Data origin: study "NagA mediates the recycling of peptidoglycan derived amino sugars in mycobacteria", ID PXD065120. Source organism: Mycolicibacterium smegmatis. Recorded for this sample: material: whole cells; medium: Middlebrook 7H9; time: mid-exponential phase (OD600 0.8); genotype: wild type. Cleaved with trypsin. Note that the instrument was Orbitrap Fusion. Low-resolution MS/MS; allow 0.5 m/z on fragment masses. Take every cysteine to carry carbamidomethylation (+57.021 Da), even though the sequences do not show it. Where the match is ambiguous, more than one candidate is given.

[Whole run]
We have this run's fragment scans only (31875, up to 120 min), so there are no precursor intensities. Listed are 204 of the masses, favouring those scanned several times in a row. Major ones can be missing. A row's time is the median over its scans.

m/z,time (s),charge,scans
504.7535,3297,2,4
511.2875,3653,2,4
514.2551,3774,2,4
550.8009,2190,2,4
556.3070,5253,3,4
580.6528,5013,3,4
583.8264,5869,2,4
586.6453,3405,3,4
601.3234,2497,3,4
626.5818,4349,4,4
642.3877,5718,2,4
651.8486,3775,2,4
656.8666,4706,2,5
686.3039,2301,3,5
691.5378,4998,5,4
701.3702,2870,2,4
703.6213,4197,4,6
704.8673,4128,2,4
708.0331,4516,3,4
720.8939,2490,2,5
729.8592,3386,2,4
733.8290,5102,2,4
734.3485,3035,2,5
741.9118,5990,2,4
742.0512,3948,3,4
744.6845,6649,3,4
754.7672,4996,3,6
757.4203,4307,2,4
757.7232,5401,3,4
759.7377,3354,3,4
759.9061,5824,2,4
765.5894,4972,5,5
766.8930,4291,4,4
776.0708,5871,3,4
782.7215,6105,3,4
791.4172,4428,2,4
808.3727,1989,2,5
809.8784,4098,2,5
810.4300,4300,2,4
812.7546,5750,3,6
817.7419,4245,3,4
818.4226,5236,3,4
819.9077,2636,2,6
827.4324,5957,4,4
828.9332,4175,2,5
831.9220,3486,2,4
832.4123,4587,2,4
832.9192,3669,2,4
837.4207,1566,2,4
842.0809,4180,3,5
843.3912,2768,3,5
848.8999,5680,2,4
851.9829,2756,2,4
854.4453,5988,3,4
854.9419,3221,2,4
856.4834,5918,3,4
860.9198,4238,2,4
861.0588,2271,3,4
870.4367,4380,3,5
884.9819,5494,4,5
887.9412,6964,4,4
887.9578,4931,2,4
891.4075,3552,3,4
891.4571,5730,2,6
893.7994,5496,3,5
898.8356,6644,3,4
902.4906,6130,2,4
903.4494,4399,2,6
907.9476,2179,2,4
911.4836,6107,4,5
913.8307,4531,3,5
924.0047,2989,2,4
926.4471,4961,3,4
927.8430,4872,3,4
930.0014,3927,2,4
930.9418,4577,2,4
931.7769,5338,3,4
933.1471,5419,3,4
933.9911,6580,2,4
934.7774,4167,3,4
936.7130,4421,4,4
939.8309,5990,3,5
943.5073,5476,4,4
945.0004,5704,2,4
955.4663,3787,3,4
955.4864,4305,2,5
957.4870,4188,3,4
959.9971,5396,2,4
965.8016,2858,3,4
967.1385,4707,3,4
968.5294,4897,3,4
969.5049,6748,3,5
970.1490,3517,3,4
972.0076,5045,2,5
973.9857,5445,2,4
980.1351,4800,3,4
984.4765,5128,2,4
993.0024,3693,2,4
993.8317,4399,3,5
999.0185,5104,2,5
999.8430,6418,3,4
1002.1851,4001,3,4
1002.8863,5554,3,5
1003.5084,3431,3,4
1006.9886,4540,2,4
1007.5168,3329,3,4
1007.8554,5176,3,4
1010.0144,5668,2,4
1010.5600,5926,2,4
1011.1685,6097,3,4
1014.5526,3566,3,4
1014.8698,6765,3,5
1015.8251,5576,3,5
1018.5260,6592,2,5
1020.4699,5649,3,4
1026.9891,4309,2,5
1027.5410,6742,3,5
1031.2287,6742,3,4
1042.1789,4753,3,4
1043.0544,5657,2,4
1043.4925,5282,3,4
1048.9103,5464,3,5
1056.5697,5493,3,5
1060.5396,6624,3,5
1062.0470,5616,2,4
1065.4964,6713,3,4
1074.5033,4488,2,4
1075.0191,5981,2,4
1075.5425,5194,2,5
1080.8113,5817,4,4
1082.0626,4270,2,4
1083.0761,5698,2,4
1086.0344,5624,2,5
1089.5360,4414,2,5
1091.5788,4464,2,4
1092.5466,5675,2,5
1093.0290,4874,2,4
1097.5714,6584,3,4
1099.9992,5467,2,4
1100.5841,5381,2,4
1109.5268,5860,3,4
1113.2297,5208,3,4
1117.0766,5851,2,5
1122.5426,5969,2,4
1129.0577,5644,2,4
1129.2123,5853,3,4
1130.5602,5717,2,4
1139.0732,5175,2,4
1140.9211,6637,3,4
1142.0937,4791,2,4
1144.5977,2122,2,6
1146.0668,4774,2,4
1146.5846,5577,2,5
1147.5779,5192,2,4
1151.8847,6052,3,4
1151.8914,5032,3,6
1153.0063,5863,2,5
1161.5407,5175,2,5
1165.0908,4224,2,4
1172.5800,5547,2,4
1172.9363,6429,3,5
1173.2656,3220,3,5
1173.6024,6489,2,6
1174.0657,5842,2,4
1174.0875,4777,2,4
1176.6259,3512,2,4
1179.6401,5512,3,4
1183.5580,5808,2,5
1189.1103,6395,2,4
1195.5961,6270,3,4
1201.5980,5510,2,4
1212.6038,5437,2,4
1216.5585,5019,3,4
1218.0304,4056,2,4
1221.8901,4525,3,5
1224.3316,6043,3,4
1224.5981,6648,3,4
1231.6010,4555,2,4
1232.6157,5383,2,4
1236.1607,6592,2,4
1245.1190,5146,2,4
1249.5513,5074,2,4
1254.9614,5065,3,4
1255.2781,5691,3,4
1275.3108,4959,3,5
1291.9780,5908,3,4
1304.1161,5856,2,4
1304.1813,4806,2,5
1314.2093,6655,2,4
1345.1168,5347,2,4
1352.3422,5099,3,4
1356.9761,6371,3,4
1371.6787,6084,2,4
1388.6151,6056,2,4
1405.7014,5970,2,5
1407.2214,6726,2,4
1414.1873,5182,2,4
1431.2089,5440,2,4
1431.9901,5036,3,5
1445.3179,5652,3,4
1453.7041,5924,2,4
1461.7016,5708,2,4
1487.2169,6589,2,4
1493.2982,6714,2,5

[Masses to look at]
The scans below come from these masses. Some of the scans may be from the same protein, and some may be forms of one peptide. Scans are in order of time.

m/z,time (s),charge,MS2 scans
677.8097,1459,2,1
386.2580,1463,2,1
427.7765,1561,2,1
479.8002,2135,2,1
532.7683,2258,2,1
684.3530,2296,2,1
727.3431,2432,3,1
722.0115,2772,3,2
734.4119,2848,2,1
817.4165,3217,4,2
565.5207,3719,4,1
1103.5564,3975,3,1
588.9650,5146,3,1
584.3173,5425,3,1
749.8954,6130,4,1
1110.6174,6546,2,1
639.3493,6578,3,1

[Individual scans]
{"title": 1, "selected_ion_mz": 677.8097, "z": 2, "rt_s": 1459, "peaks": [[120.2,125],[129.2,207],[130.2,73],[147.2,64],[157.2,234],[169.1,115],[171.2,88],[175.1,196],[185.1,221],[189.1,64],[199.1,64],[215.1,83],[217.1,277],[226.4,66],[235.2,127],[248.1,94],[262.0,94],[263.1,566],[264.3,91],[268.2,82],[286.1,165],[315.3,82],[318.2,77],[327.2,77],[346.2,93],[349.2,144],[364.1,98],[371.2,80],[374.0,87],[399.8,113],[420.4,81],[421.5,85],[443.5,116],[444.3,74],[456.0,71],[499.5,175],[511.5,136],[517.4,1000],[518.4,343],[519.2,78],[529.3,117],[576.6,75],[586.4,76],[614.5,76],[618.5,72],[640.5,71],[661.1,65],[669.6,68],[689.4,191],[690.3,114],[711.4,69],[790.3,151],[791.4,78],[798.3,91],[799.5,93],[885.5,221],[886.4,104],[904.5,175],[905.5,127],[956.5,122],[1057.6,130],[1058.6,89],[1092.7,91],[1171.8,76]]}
Leading candidate: FDTSNTGDPATTK
Estimated confidence: 99%
What each peak is: {"y1": 147.2, "y2": 248.1, "y3": 349.2, "y4": 420.4, "y5": 517.4, "y7": 689.4, "y8": 790.3, "y9": 904.5, "y11": 1092.7, "b2": 263.1, "b3": 364.1, "y1-H2O": 129.2, "b3-H2O": 346.2, "a2": 235.2, "y5 13C": 518.4, "y8 13C": 791.4, "y9 13C": 905.5}

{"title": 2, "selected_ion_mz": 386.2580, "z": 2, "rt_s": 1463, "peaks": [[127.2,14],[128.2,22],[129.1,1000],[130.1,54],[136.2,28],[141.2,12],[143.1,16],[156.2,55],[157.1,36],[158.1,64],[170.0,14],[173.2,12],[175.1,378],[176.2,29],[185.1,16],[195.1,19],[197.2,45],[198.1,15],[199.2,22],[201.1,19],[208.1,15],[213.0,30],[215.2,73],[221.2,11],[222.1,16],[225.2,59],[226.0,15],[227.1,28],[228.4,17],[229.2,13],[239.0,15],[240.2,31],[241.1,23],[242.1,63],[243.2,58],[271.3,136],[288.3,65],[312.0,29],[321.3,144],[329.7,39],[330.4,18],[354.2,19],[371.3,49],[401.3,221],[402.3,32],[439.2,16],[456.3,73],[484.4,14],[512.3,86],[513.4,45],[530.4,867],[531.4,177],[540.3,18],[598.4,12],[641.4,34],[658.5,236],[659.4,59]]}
Leading candidate: LVSALIR
Estimated confidence: 65%
What each peak is: {"y1": 175.1, "y2": 288.3, "y3": 401.3, "y6": 658.5, "y6²⁺": 329.7, "b4": 371.3, "y1-NH3": 158.1, "y6-NH3": 641.4, "a5": 456.3, "y2-NH3 or y5-H2O²⁺": 271.3, "y3 13C": 402.3, "y6 13C": 659.4}

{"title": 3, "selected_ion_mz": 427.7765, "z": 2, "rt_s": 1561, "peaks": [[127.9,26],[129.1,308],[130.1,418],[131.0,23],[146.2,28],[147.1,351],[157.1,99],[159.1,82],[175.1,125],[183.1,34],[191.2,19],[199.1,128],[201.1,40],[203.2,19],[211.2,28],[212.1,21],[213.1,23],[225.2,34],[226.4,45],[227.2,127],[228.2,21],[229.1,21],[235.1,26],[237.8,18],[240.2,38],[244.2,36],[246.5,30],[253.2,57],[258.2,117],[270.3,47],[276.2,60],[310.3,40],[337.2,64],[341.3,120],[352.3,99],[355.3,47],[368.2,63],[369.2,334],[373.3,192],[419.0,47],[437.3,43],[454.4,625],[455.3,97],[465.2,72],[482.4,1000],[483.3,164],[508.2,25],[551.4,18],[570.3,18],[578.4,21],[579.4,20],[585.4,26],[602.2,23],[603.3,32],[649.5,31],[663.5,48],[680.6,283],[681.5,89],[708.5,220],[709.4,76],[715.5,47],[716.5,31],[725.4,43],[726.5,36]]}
Leading candidate: RLVIPEK
Estimated confidence: 99%
What each peak is: {"y1": 147.1, "y2": 276.2, "y3": 373.3, "y5": 585.4, "b2": 270.3, "b3": 369.2, "b4": 482.4, "b6": 708.5, "y1-NH3": 130.1, "y2-H2O": 258.2, "b2-NH3": 253.2, "b3-NH3": 352.3, "a1": 129.1, "a3": 341.3, "b4 13C": 483.3, "b6 13C": 709.4}

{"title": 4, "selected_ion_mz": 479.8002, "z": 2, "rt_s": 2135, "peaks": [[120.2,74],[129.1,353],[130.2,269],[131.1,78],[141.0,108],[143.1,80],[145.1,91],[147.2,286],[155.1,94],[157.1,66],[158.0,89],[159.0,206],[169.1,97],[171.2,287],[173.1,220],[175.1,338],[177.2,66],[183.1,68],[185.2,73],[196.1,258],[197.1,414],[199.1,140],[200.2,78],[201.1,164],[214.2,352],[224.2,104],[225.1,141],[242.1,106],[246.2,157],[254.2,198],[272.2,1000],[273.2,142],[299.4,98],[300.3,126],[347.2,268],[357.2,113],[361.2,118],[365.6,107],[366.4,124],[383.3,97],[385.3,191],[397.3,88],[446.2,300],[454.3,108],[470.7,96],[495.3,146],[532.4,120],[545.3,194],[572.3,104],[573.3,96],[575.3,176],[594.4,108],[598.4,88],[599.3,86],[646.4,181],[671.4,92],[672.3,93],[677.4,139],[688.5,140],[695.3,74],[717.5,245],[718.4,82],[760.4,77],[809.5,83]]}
Leading candidate: QLATVVTVK
Estimated confidence: 99%
What each peak is: {"y1": 147.2, "y2": 246.2, "y3": 347.2, "y4": 446.2, "y5": 545.3, "y6": 646.4, "y7": 717.5, "b2": 242.1, "y1-H2O": 129.1, "b2-H2O": 224.2, "b2-NH3": 225.1, "b5-H2O": 495.3, "b6-H2O": 594.4, "b7-H2O": 695.3, "a2": 214.2, "precursor-H2O²⁺": 470.7, "y7 13C": 718.4}

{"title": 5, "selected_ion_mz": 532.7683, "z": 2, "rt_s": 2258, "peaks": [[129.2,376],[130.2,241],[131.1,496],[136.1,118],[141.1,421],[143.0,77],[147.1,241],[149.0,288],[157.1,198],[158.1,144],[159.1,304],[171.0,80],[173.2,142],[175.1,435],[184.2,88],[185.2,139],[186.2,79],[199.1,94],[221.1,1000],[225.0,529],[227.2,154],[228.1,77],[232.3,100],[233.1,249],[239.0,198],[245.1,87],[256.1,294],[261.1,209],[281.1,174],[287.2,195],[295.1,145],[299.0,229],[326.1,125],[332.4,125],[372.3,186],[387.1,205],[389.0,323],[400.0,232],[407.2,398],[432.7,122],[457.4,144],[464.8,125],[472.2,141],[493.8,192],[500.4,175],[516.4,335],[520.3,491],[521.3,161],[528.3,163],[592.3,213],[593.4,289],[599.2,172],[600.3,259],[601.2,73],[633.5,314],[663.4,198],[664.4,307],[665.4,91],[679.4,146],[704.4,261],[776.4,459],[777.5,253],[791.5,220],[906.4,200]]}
Leading candidate: GTDSALLMEK
Estimated confidence: 99%
What each peak is: {"y1": 147.1, "y3": 407.2, "y4": 520.3, "y5": 633.5, "y6": 704.4, "y7": 791.5, "y8": 906.4, "b2": 159.1, "y1-H2O": 129.2, "b2-H2O": 141.1, "b3-H2O": 256.1, "a2": 131.1, "y4 13C": 521.3}

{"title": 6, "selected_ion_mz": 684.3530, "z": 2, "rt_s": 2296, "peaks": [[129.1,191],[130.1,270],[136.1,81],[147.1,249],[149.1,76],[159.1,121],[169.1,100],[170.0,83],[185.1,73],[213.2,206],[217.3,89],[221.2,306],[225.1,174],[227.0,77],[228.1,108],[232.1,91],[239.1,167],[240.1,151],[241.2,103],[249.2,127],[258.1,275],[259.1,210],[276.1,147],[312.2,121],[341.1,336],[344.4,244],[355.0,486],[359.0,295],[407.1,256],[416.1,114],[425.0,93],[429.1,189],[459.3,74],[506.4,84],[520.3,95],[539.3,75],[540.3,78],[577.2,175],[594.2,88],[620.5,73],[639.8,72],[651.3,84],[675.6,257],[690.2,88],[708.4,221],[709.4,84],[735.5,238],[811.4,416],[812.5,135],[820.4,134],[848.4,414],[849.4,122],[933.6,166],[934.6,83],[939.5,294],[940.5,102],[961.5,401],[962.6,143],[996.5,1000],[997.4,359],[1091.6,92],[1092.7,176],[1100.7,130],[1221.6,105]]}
Relative to scan 5, the neutral mass is about 303.17 Da heavier. Shared peaks include scan 5's y1, y3 and y4.
Leading candidate: FRGTDSALLMEK
Estimated confidence: 99%
What each peak is: {"y1": 147.1, "y2": 276.1, "y3": 407.1, "y4": 520.3, "b5": 577.2, "b7": 735.5, "b8": 848.4, "b9": 961.5, "b10": 1092.7, "b11": 1221.6, "y1-H2O": 129.1, "y1-NH3": 130.1, "y2-H2O": 258.1, "a8": 820.4, "precursor-H2O²⁺": 675.6, "b8 13C": 849.4, "b9 13C": 962.6}

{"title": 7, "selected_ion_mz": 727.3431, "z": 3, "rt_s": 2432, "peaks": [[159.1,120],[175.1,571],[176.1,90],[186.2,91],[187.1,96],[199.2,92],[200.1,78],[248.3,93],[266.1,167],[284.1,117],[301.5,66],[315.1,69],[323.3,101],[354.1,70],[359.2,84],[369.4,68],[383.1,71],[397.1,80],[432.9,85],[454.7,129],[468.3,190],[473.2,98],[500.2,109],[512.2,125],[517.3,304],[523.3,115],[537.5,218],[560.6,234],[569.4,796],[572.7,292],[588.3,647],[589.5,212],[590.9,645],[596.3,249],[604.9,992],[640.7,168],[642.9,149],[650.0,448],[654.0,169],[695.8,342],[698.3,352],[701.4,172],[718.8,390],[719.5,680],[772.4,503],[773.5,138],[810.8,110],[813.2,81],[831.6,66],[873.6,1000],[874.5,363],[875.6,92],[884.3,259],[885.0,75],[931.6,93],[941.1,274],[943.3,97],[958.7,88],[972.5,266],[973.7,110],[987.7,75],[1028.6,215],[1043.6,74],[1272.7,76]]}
Leading candidate: AGHGSM[Oxidation]VHDDNAVTAIAGAVDR
Estimated confidence: 99%
What each peak is: {"y1": 175.1, "y5": 517.3, "y6": 588.3, "y7": 701.4, "y8": 772.4, "y9": 873.6, "y10": 972.5, "y11": 1043.6, "y13": 1272.7, "y17³⁺": 590.9, "b3": 266.1, "b4": 323.3, "b8²⁺": 397.1, "b9²⁺": 454.7, "b10²⁺": 512.2, "b11²⁺": 569.4, "b12²⁺": 604.9, "y5-NH3": 500.2, "b14-H2O²⁺": 695.8, "y6 13C": 589.5, "y8 13C": 773.5, "y9 13C": 874.5}

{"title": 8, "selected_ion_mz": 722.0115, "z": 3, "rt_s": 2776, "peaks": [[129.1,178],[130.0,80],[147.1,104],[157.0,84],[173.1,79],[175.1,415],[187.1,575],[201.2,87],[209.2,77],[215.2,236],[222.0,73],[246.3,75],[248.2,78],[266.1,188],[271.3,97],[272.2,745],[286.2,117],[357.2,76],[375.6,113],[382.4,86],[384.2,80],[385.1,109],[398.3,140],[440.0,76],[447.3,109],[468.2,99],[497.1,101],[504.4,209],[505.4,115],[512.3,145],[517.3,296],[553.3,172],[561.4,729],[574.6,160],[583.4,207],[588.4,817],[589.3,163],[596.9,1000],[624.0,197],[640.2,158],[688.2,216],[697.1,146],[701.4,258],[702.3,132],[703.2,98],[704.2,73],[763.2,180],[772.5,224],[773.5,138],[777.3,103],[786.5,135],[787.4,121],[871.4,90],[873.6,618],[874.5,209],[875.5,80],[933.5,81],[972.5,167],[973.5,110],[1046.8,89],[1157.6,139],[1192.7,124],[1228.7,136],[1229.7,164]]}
Against scan 7, the neutral mass is about 15.99 Da lighter. The peaks in common include that scan's b3, y1, y5, y6, y7, y8, y9 and y10. Moved by the same mass, divided by the ion's charge: scan 7's b10²⁺ to 504.4, b11²⁺ to 561.4, b12²⁺ to 596.9.
Leading candidate: AGHGSMVHDDNAVTAIAGAVDR
Estimated confidence: 99%
What each peak is: {"y1": 175.1, "y5": 517.3, "y6": 588.4, "y7": 701.4, "y8": 772.5, "y9": 873.6, "y10": 972.5, "y12": 1157.6, "y15²⁺": 763.2, "b2": 129.1, "b3": 266.1, "b6²⁺": 271.3, "b7": 640.2, "b8": 777.3, "b10²⁺": 504.4, "b11²⁺": 561.4, "b12²⁺": 596.9, "b14²⁺": 697.1, "b3-H2O": 248.2, "y6 13C": 589.3, "y7 13C": 702.3, "y8 13C": 773.5, "y9 13C": 874.5, "y10 13C": 973.5}

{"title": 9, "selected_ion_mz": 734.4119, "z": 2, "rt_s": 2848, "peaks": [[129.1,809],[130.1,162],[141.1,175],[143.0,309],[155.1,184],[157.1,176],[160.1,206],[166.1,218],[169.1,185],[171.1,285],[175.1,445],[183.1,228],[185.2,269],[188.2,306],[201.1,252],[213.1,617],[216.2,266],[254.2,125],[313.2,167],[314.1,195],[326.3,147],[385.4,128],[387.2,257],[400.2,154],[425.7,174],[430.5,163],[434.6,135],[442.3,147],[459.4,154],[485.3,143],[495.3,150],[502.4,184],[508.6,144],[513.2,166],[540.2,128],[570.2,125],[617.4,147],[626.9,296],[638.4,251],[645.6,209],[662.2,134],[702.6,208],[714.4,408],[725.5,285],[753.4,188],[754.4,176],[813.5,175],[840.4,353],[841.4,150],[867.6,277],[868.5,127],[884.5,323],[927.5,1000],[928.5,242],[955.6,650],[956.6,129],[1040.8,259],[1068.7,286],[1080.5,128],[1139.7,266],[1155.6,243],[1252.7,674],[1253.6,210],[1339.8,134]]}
Leading candidate: KAEAIAAVPDDLVR
Estimated confidence: 99%
What each peak is: {"y1": 175.1, "y3": 387.2, "y4": 502.4, "y5": 617.4, "y6": 714.4, "y7": 813.5, "y8": 884.5, "y9": 955.6, "y10": 1068.7, "y11": 1139.7, "y13": 1339.8, "b4": 400.2, "b5": 513.2, "y1-H2O": 157.1, "b2-NH3": 183.1, "b5-H2O": 495.3, "b7-NH3": 638.4, "y4-NH3 or a5": 485.3, "precursor-H2O²⁺": 725.5, "y9 13C": 956.6}

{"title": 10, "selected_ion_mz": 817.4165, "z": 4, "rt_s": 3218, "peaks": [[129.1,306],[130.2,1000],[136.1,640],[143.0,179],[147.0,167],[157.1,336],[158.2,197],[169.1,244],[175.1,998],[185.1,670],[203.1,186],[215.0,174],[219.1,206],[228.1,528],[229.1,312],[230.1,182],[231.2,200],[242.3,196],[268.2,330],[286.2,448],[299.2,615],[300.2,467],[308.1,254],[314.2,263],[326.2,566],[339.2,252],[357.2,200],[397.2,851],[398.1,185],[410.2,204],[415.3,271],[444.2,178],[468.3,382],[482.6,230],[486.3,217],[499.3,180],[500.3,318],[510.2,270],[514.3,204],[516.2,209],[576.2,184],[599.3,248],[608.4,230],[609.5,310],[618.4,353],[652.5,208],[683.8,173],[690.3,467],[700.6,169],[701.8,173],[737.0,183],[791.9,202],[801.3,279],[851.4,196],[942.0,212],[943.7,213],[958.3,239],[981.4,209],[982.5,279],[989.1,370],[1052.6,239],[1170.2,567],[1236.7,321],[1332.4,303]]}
Leading candidate: TTTTEAPVKHEYDRIPYLVAYQNNSTVR
Estimated confidence: 90%
What each peak is: {"y1": 175.1, "y5": 576.2, "y6": 690.3, "y8": 981.4, "y9": 1052.6, "b2": 203.1, "b8": 801.3, "y1-H2O": 157.1, "y3-H2O": 357.2, "y4-H2O": 444.2, "b2-H2O": 185.1, "b3-H2O": 286.2, "b5-H2O": 516.2, "imm(Y)": 136.1}

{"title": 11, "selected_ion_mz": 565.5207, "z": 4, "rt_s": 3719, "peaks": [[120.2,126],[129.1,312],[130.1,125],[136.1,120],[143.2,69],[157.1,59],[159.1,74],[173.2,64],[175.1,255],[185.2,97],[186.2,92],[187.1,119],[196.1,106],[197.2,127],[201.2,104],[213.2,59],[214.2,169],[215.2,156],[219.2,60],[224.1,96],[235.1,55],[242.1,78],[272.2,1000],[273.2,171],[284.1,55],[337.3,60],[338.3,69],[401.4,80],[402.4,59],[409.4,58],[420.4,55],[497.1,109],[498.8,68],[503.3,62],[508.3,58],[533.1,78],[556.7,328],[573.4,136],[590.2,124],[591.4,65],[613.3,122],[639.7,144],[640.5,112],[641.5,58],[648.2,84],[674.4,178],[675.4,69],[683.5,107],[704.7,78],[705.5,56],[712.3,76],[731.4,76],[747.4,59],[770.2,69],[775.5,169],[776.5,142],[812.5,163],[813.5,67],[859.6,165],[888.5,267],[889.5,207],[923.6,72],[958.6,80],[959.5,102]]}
Leading candidate: AAGRPDDEFAFVVHGTMADPR
Estimated confidence: 90%
What each peak is: {"y1": 175.1, "y2": 272.2, "y7": 747.4, "b2": 143.2, "b7": 683.5, "b8": 812.5, "b9": 959.5, "y1-H2O": 157.1, "b4-H2O": 338.3, "imm(F)": 120.2, "b8 13C": 813.5}

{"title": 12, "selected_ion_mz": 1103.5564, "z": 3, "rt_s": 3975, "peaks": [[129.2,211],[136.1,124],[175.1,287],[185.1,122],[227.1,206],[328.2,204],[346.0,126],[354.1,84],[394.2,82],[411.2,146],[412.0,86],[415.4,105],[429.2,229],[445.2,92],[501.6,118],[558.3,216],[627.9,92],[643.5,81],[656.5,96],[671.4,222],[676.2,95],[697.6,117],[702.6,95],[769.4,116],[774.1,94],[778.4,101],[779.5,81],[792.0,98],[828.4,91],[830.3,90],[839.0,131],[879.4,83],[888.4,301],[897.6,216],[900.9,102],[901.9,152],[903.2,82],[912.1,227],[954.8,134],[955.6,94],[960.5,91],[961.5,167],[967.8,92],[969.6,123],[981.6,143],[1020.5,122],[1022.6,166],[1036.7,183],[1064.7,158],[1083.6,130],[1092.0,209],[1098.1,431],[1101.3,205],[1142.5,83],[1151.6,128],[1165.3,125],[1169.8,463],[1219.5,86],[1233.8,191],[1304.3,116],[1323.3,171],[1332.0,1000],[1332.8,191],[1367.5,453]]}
Leading candidate: [Acetyl]-TTTTEAPVKHEYDRIPYLVAYQNNSTVR
Estimated confidence: 90%
What each peak is: {"y1": 175.1, "y8": 981.6, "y10": 1151.6, "y15²⁺": 897.6, "y17²⁺": 1036.7, "y18²⁺": 1101.3, "y19²⁺": 1169.8, "y20²⁺": 1233.8, "y22²⁺": 1332.0, "y22³⁺": 888.4, "y4-NH3": 445.2, "b2-H2O": 227.1, "b3-H2O": 328.2, "b4-H2O": 429.2, "b11-H2O": 1219.5, "b3 or y6²⁺": 346.0, "y23³⁺ or b23³⁺": 912.1, "y16²⁺ or y24³⁺": 954.8, "y23²⁺ or b23²⁺": 1367.5, "imm(Y)": 136.1}

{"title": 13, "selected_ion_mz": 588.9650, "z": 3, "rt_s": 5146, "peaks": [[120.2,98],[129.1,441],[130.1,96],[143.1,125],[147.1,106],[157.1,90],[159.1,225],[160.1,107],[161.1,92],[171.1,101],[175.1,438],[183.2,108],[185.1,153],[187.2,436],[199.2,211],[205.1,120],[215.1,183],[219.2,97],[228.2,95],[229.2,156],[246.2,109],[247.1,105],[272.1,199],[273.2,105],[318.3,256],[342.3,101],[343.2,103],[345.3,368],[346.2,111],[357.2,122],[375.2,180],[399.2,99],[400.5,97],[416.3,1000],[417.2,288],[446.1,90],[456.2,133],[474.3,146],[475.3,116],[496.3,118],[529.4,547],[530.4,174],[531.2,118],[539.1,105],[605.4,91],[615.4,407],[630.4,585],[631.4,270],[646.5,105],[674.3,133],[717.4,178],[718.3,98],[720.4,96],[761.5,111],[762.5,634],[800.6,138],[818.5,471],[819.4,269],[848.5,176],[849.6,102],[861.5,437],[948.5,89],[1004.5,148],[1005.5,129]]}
Leading candidate: GAVDMKDMVGMTLAVAR
Estimated confidence: 99%
What each peak is: {"y1": 175.1, "y2": 246.2, "y3": 345.3, "y4": 416.3, "y5": 529.4, "y6": 630.4, "y7": 761.5, "y8": 818.5, "y12²⁺": 646.5, "b2": 129.1, "b3": 228.2, "b4": 343.2, "b7": 717.4, "b8": 848.5, "b10": 1004.5, "y2-NH3": 229.2, "b5-H2O": 456.2, "b5 or b9²⁺": 474.3, "y4 13C": 417.2, "y5 13C": 530.4, "y6 13C": 631.4, "b7 13C": 718.3, "y8 13C": 819.4, "b8 13C": 849.6}

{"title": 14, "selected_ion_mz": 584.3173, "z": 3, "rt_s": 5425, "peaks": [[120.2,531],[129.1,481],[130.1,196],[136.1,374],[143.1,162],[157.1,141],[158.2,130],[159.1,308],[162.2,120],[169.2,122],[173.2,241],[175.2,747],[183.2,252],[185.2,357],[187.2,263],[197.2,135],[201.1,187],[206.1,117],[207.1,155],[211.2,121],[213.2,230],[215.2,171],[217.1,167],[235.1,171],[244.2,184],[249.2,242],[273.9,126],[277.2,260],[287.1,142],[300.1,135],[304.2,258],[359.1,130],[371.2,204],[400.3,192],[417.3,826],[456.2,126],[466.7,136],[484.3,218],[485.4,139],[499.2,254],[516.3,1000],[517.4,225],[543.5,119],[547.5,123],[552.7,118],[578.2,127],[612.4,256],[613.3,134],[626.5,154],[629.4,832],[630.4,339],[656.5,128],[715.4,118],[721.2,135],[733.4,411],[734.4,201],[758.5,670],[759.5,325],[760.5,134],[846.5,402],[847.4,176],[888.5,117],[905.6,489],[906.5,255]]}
Leading candidate: AYKPDSALFELVLER
Estimated confidence: 99%
What each peak is: {"y1": 175.2, "y2": 304.2, "y3": 417.3, "y4": 516.3, "y5": 629.4, "y6": 758.5, "y7": 905.6, "b2": 235.1, "b7": 733.4, "b8": 846.5, "y3-NH3": 400.3, "y5-NH3": 612.4, "y7-NH3": 888.5, "b2-H2O": 217.1, "a2": 207.1, "b7-H2O or b13-H2O²⁺": 715.4, "imm(F)": 120.2, "imm(Y)": 136.1, "y4 13C": 517.4, "y5-NH3 13C": 613.3, "y5 13C": 630.4, "b7 13C": 734.4, "y6 13C": 759.5, "b8 13C": 847.4, "y7 13C": 906.5}

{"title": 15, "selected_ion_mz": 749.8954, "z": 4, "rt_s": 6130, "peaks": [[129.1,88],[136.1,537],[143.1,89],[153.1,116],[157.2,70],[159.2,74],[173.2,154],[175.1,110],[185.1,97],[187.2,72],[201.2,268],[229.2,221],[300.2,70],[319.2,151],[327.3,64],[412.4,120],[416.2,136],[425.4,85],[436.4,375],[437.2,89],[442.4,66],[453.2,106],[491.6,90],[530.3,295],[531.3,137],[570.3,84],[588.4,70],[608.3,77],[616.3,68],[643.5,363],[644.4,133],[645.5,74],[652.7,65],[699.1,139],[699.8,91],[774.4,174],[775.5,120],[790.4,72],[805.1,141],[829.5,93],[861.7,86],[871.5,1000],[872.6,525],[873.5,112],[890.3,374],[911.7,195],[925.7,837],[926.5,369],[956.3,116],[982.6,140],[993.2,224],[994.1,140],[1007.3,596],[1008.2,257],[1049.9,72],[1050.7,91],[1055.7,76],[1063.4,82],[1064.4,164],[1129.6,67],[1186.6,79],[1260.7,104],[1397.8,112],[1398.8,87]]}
Leading candidate: NRPSDTVLVFMHPIGGGAYLPMINGLAR
Estimated confidence: 99%
What each peak is: {"y1": 175.1, "y4": 416.2, "y5": 530.3, "y6": 643.5, "y7": 774.4, "y8": 871.5, "y8²⁺": 436.4, "b3²⁺": 185.1, "b5": 570.3, "b8²⁺": 442.4, "b9": 982.6, "b10": 1129.6, "b11": 1260.7, "b12": 1397.8, "b16²⁺": 861.7, "b17²⁺": 890.3, "b18²⁺": 925.7, "b19²⁺": 1007.3, "b20²⁺": 1063.4, "y1-H2O": 157.2, "y2-NH3": 229.2, "imm(Y)": 136.1, "y5 13C": 531.3, "y6 13C": 644.4, "y8 13C": 872.6, "b12 13C": 1398.8}

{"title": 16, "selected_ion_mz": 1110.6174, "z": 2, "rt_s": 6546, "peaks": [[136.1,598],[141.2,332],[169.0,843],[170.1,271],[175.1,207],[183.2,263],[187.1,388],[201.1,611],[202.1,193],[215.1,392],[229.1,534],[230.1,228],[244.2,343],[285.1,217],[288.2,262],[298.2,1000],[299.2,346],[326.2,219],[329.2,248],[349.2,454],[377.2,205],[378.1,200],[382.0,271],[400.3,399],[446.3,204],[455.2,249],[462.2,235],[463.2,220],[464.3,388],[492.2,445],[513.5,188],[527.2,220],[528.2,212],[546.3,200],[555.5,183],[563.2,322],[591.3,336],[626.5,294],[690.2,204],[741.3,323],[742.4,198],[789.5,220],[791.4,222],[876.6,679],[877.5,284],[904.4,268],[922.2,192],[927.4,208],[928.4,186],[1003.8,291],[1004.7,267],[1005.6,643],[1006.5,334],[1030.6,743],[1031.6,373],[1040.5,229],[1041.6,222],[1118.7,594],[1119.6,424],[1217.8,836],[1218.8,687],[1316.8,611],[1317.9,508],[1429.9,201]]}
Leading candidate: DVYGGVAELVVLESYLLRPK
Estimated confidence: 99%
What each peak is: {"y2": 244.2, "y3": 400.3, "y4": 513.5, "y5": 626.5, "y6": 789.5, "y7": 876.6, "y8": 1005.6, "y9": 1118.7, "y10": 1217.8, "y11": 1316.8, "y12": 1429.9, "y17²⁺": 922.2, "y18²⁺": 1003.8, "b2": 215.1, "b5": 492.2, "b6": 591.3, "b8": 791.4, "b9": 904.4, "a2": 187.1, "a5": 464.3, "imm(Y)": 136.1, "y7 13C": 877.5, "y8 13C": 1006.5, "y9 13C": 1119.6, "y10 13C": 1218.8, "y11 13C": 1317.9}

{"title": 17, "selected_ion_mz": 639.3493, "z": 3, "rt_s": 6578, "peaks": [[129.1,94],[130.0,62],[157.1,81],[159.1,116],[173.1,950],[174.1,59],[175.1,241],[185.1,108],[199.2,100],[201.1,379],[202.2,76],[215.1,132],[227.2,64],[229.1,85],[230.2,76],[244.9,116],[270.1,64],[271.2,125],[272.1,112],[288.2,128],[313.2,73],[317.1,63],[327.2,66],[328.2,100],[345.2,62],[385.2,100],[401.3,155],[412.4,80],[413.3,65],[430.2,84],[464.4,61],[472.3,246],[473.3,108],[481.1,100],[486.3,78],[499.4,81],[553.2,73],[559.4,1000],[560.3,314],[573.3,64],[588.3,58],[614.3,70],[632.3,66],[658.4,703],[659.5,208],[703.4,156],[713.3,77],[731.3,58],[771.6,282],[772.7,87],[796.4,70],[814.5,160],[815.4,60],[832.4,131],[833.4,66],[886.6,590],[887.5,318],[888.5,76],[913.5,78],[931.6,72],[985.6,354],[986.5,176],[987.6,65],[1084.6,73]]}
Leading candidate: TVSAASADEVVDLVSALIR
Estimated confidence: 99%
What each peak is: {"y1": 175.1, "y3": 401.3, "y4": 472.3, "y5": 559.4, "y6": 658.4, "y7": 771.6, "y8": 886.6, "y9": 985.6, "y10": 1084.6, "b2": 201.1, "b5": 430.2, "b7": 588.3, "b8": 703.4, "b9": 832.4, "b12²⁺": 573.3, "y1-H2O": 157.1, "y2-NH3": 271.2, "b10-H2O": 913.5, "a2": 173.1, "y2 or b3": 288.2, "y5 13C": 560.3, "y6 13C": 659.5, "y7 13C": 772.7, "b9 13C": 833.4, "y8 13C": 887.5, "y9 13C": 986.5}

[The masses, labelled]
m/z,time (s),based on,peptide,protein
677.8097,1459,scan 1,FDTSNTGDPATTK,Peptidase M20 (A0QZZ1)
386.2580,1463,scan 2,LVSALIR (uncertain),"Peptidase M20 (A0QZZ1), if the peptide is right"
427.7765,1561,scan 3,RLVIPEK,Anti-sigma-factor antagonist (I7G221)
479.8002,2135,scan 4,QLATVVTVK,Anti-sigma-factor antagonist (I7G221)
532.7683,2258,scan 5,GTDSALLMEK,Alpha/beta hydrolase fold protein (I7FAC0)
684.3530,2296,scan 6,FRGTDSALLMEK,Alpha/beta hydrolase fold protein (I7FAC0)
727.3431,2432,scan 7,AGHGSM[Oxidation]VHDDNAVTAIAGAVDR,Peptidase M20 (A0QZZ1)
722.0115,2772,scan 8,AGHGSMVHDDNAVTAIAGAVDR,Peptidase M20 (A0QZZ1)
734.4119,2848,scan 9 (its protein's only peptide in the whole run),KAEAIAAVPDDLVR,Oxidoreductase (A0QSQ7) (rests on one peptide)
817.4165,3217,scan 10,TTTTEAPVKHEYDRIPYLVAYQNNSTVR,Alpha/beta hydrolase fold protein (I7FAC0)
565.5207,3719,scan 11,AAGRPDDEFAFVVHGTMADPR,Alpha/beta hydrolase fold protein (I7FAC0)
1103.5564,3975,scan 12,[Acetyl]-TTTTEAPVKHEYDRIPYLVAYQNNSTVR,Alpha/beta hydrolase fold protein (I7FAC0)
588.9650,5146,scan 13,GAVDMKDMVGMTLAVAR,Peptidase M20 (A0QZZ1)
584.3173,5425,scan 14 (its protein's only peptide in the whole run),AYKPDSALFELVLER,"Haloacid dehalogenase, type II (A0QZK7) (rests on one peptide)"
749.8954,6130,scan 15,NRPSDTVLVFMHPIGGGAYLPMINGLAR,Alpha/beta hydrolase fold protein (I7FAC0)
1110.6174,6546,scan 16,DVYGGVAELVVLESYLLRPK,Alpha/beta hydrolase fold protein (I7FAC0)
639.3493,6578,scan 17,TVSAASADEVVDLVSALIR,Peptidase M20 (A0QZZ1)

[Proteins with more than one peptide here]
- Scans 1, 7, 8, 13 and 17: 4 peptides of Peptidase M20 (MSMEG_4200, A0QZZ1). These scans cover residues 2-33, 114-130 and 218-239 of its 444 residues. Scan 2 may belong here too.
- Scans 3 and 4: 2 peptides of Anti-sigma-factor antagonist (MSMEI_0570, I7G221). These scans cover residues 34-42 and 59-65 of its 149 residues.
- Scans 5, 6, 10, 11, 12, 15 and 16: 6 peptides of Alpha/beta hydrolase fold protein (MSMEI_2029, I7FAC0). These scans cover residues 2-77, 89-100 and 246-266 of its 409 residues.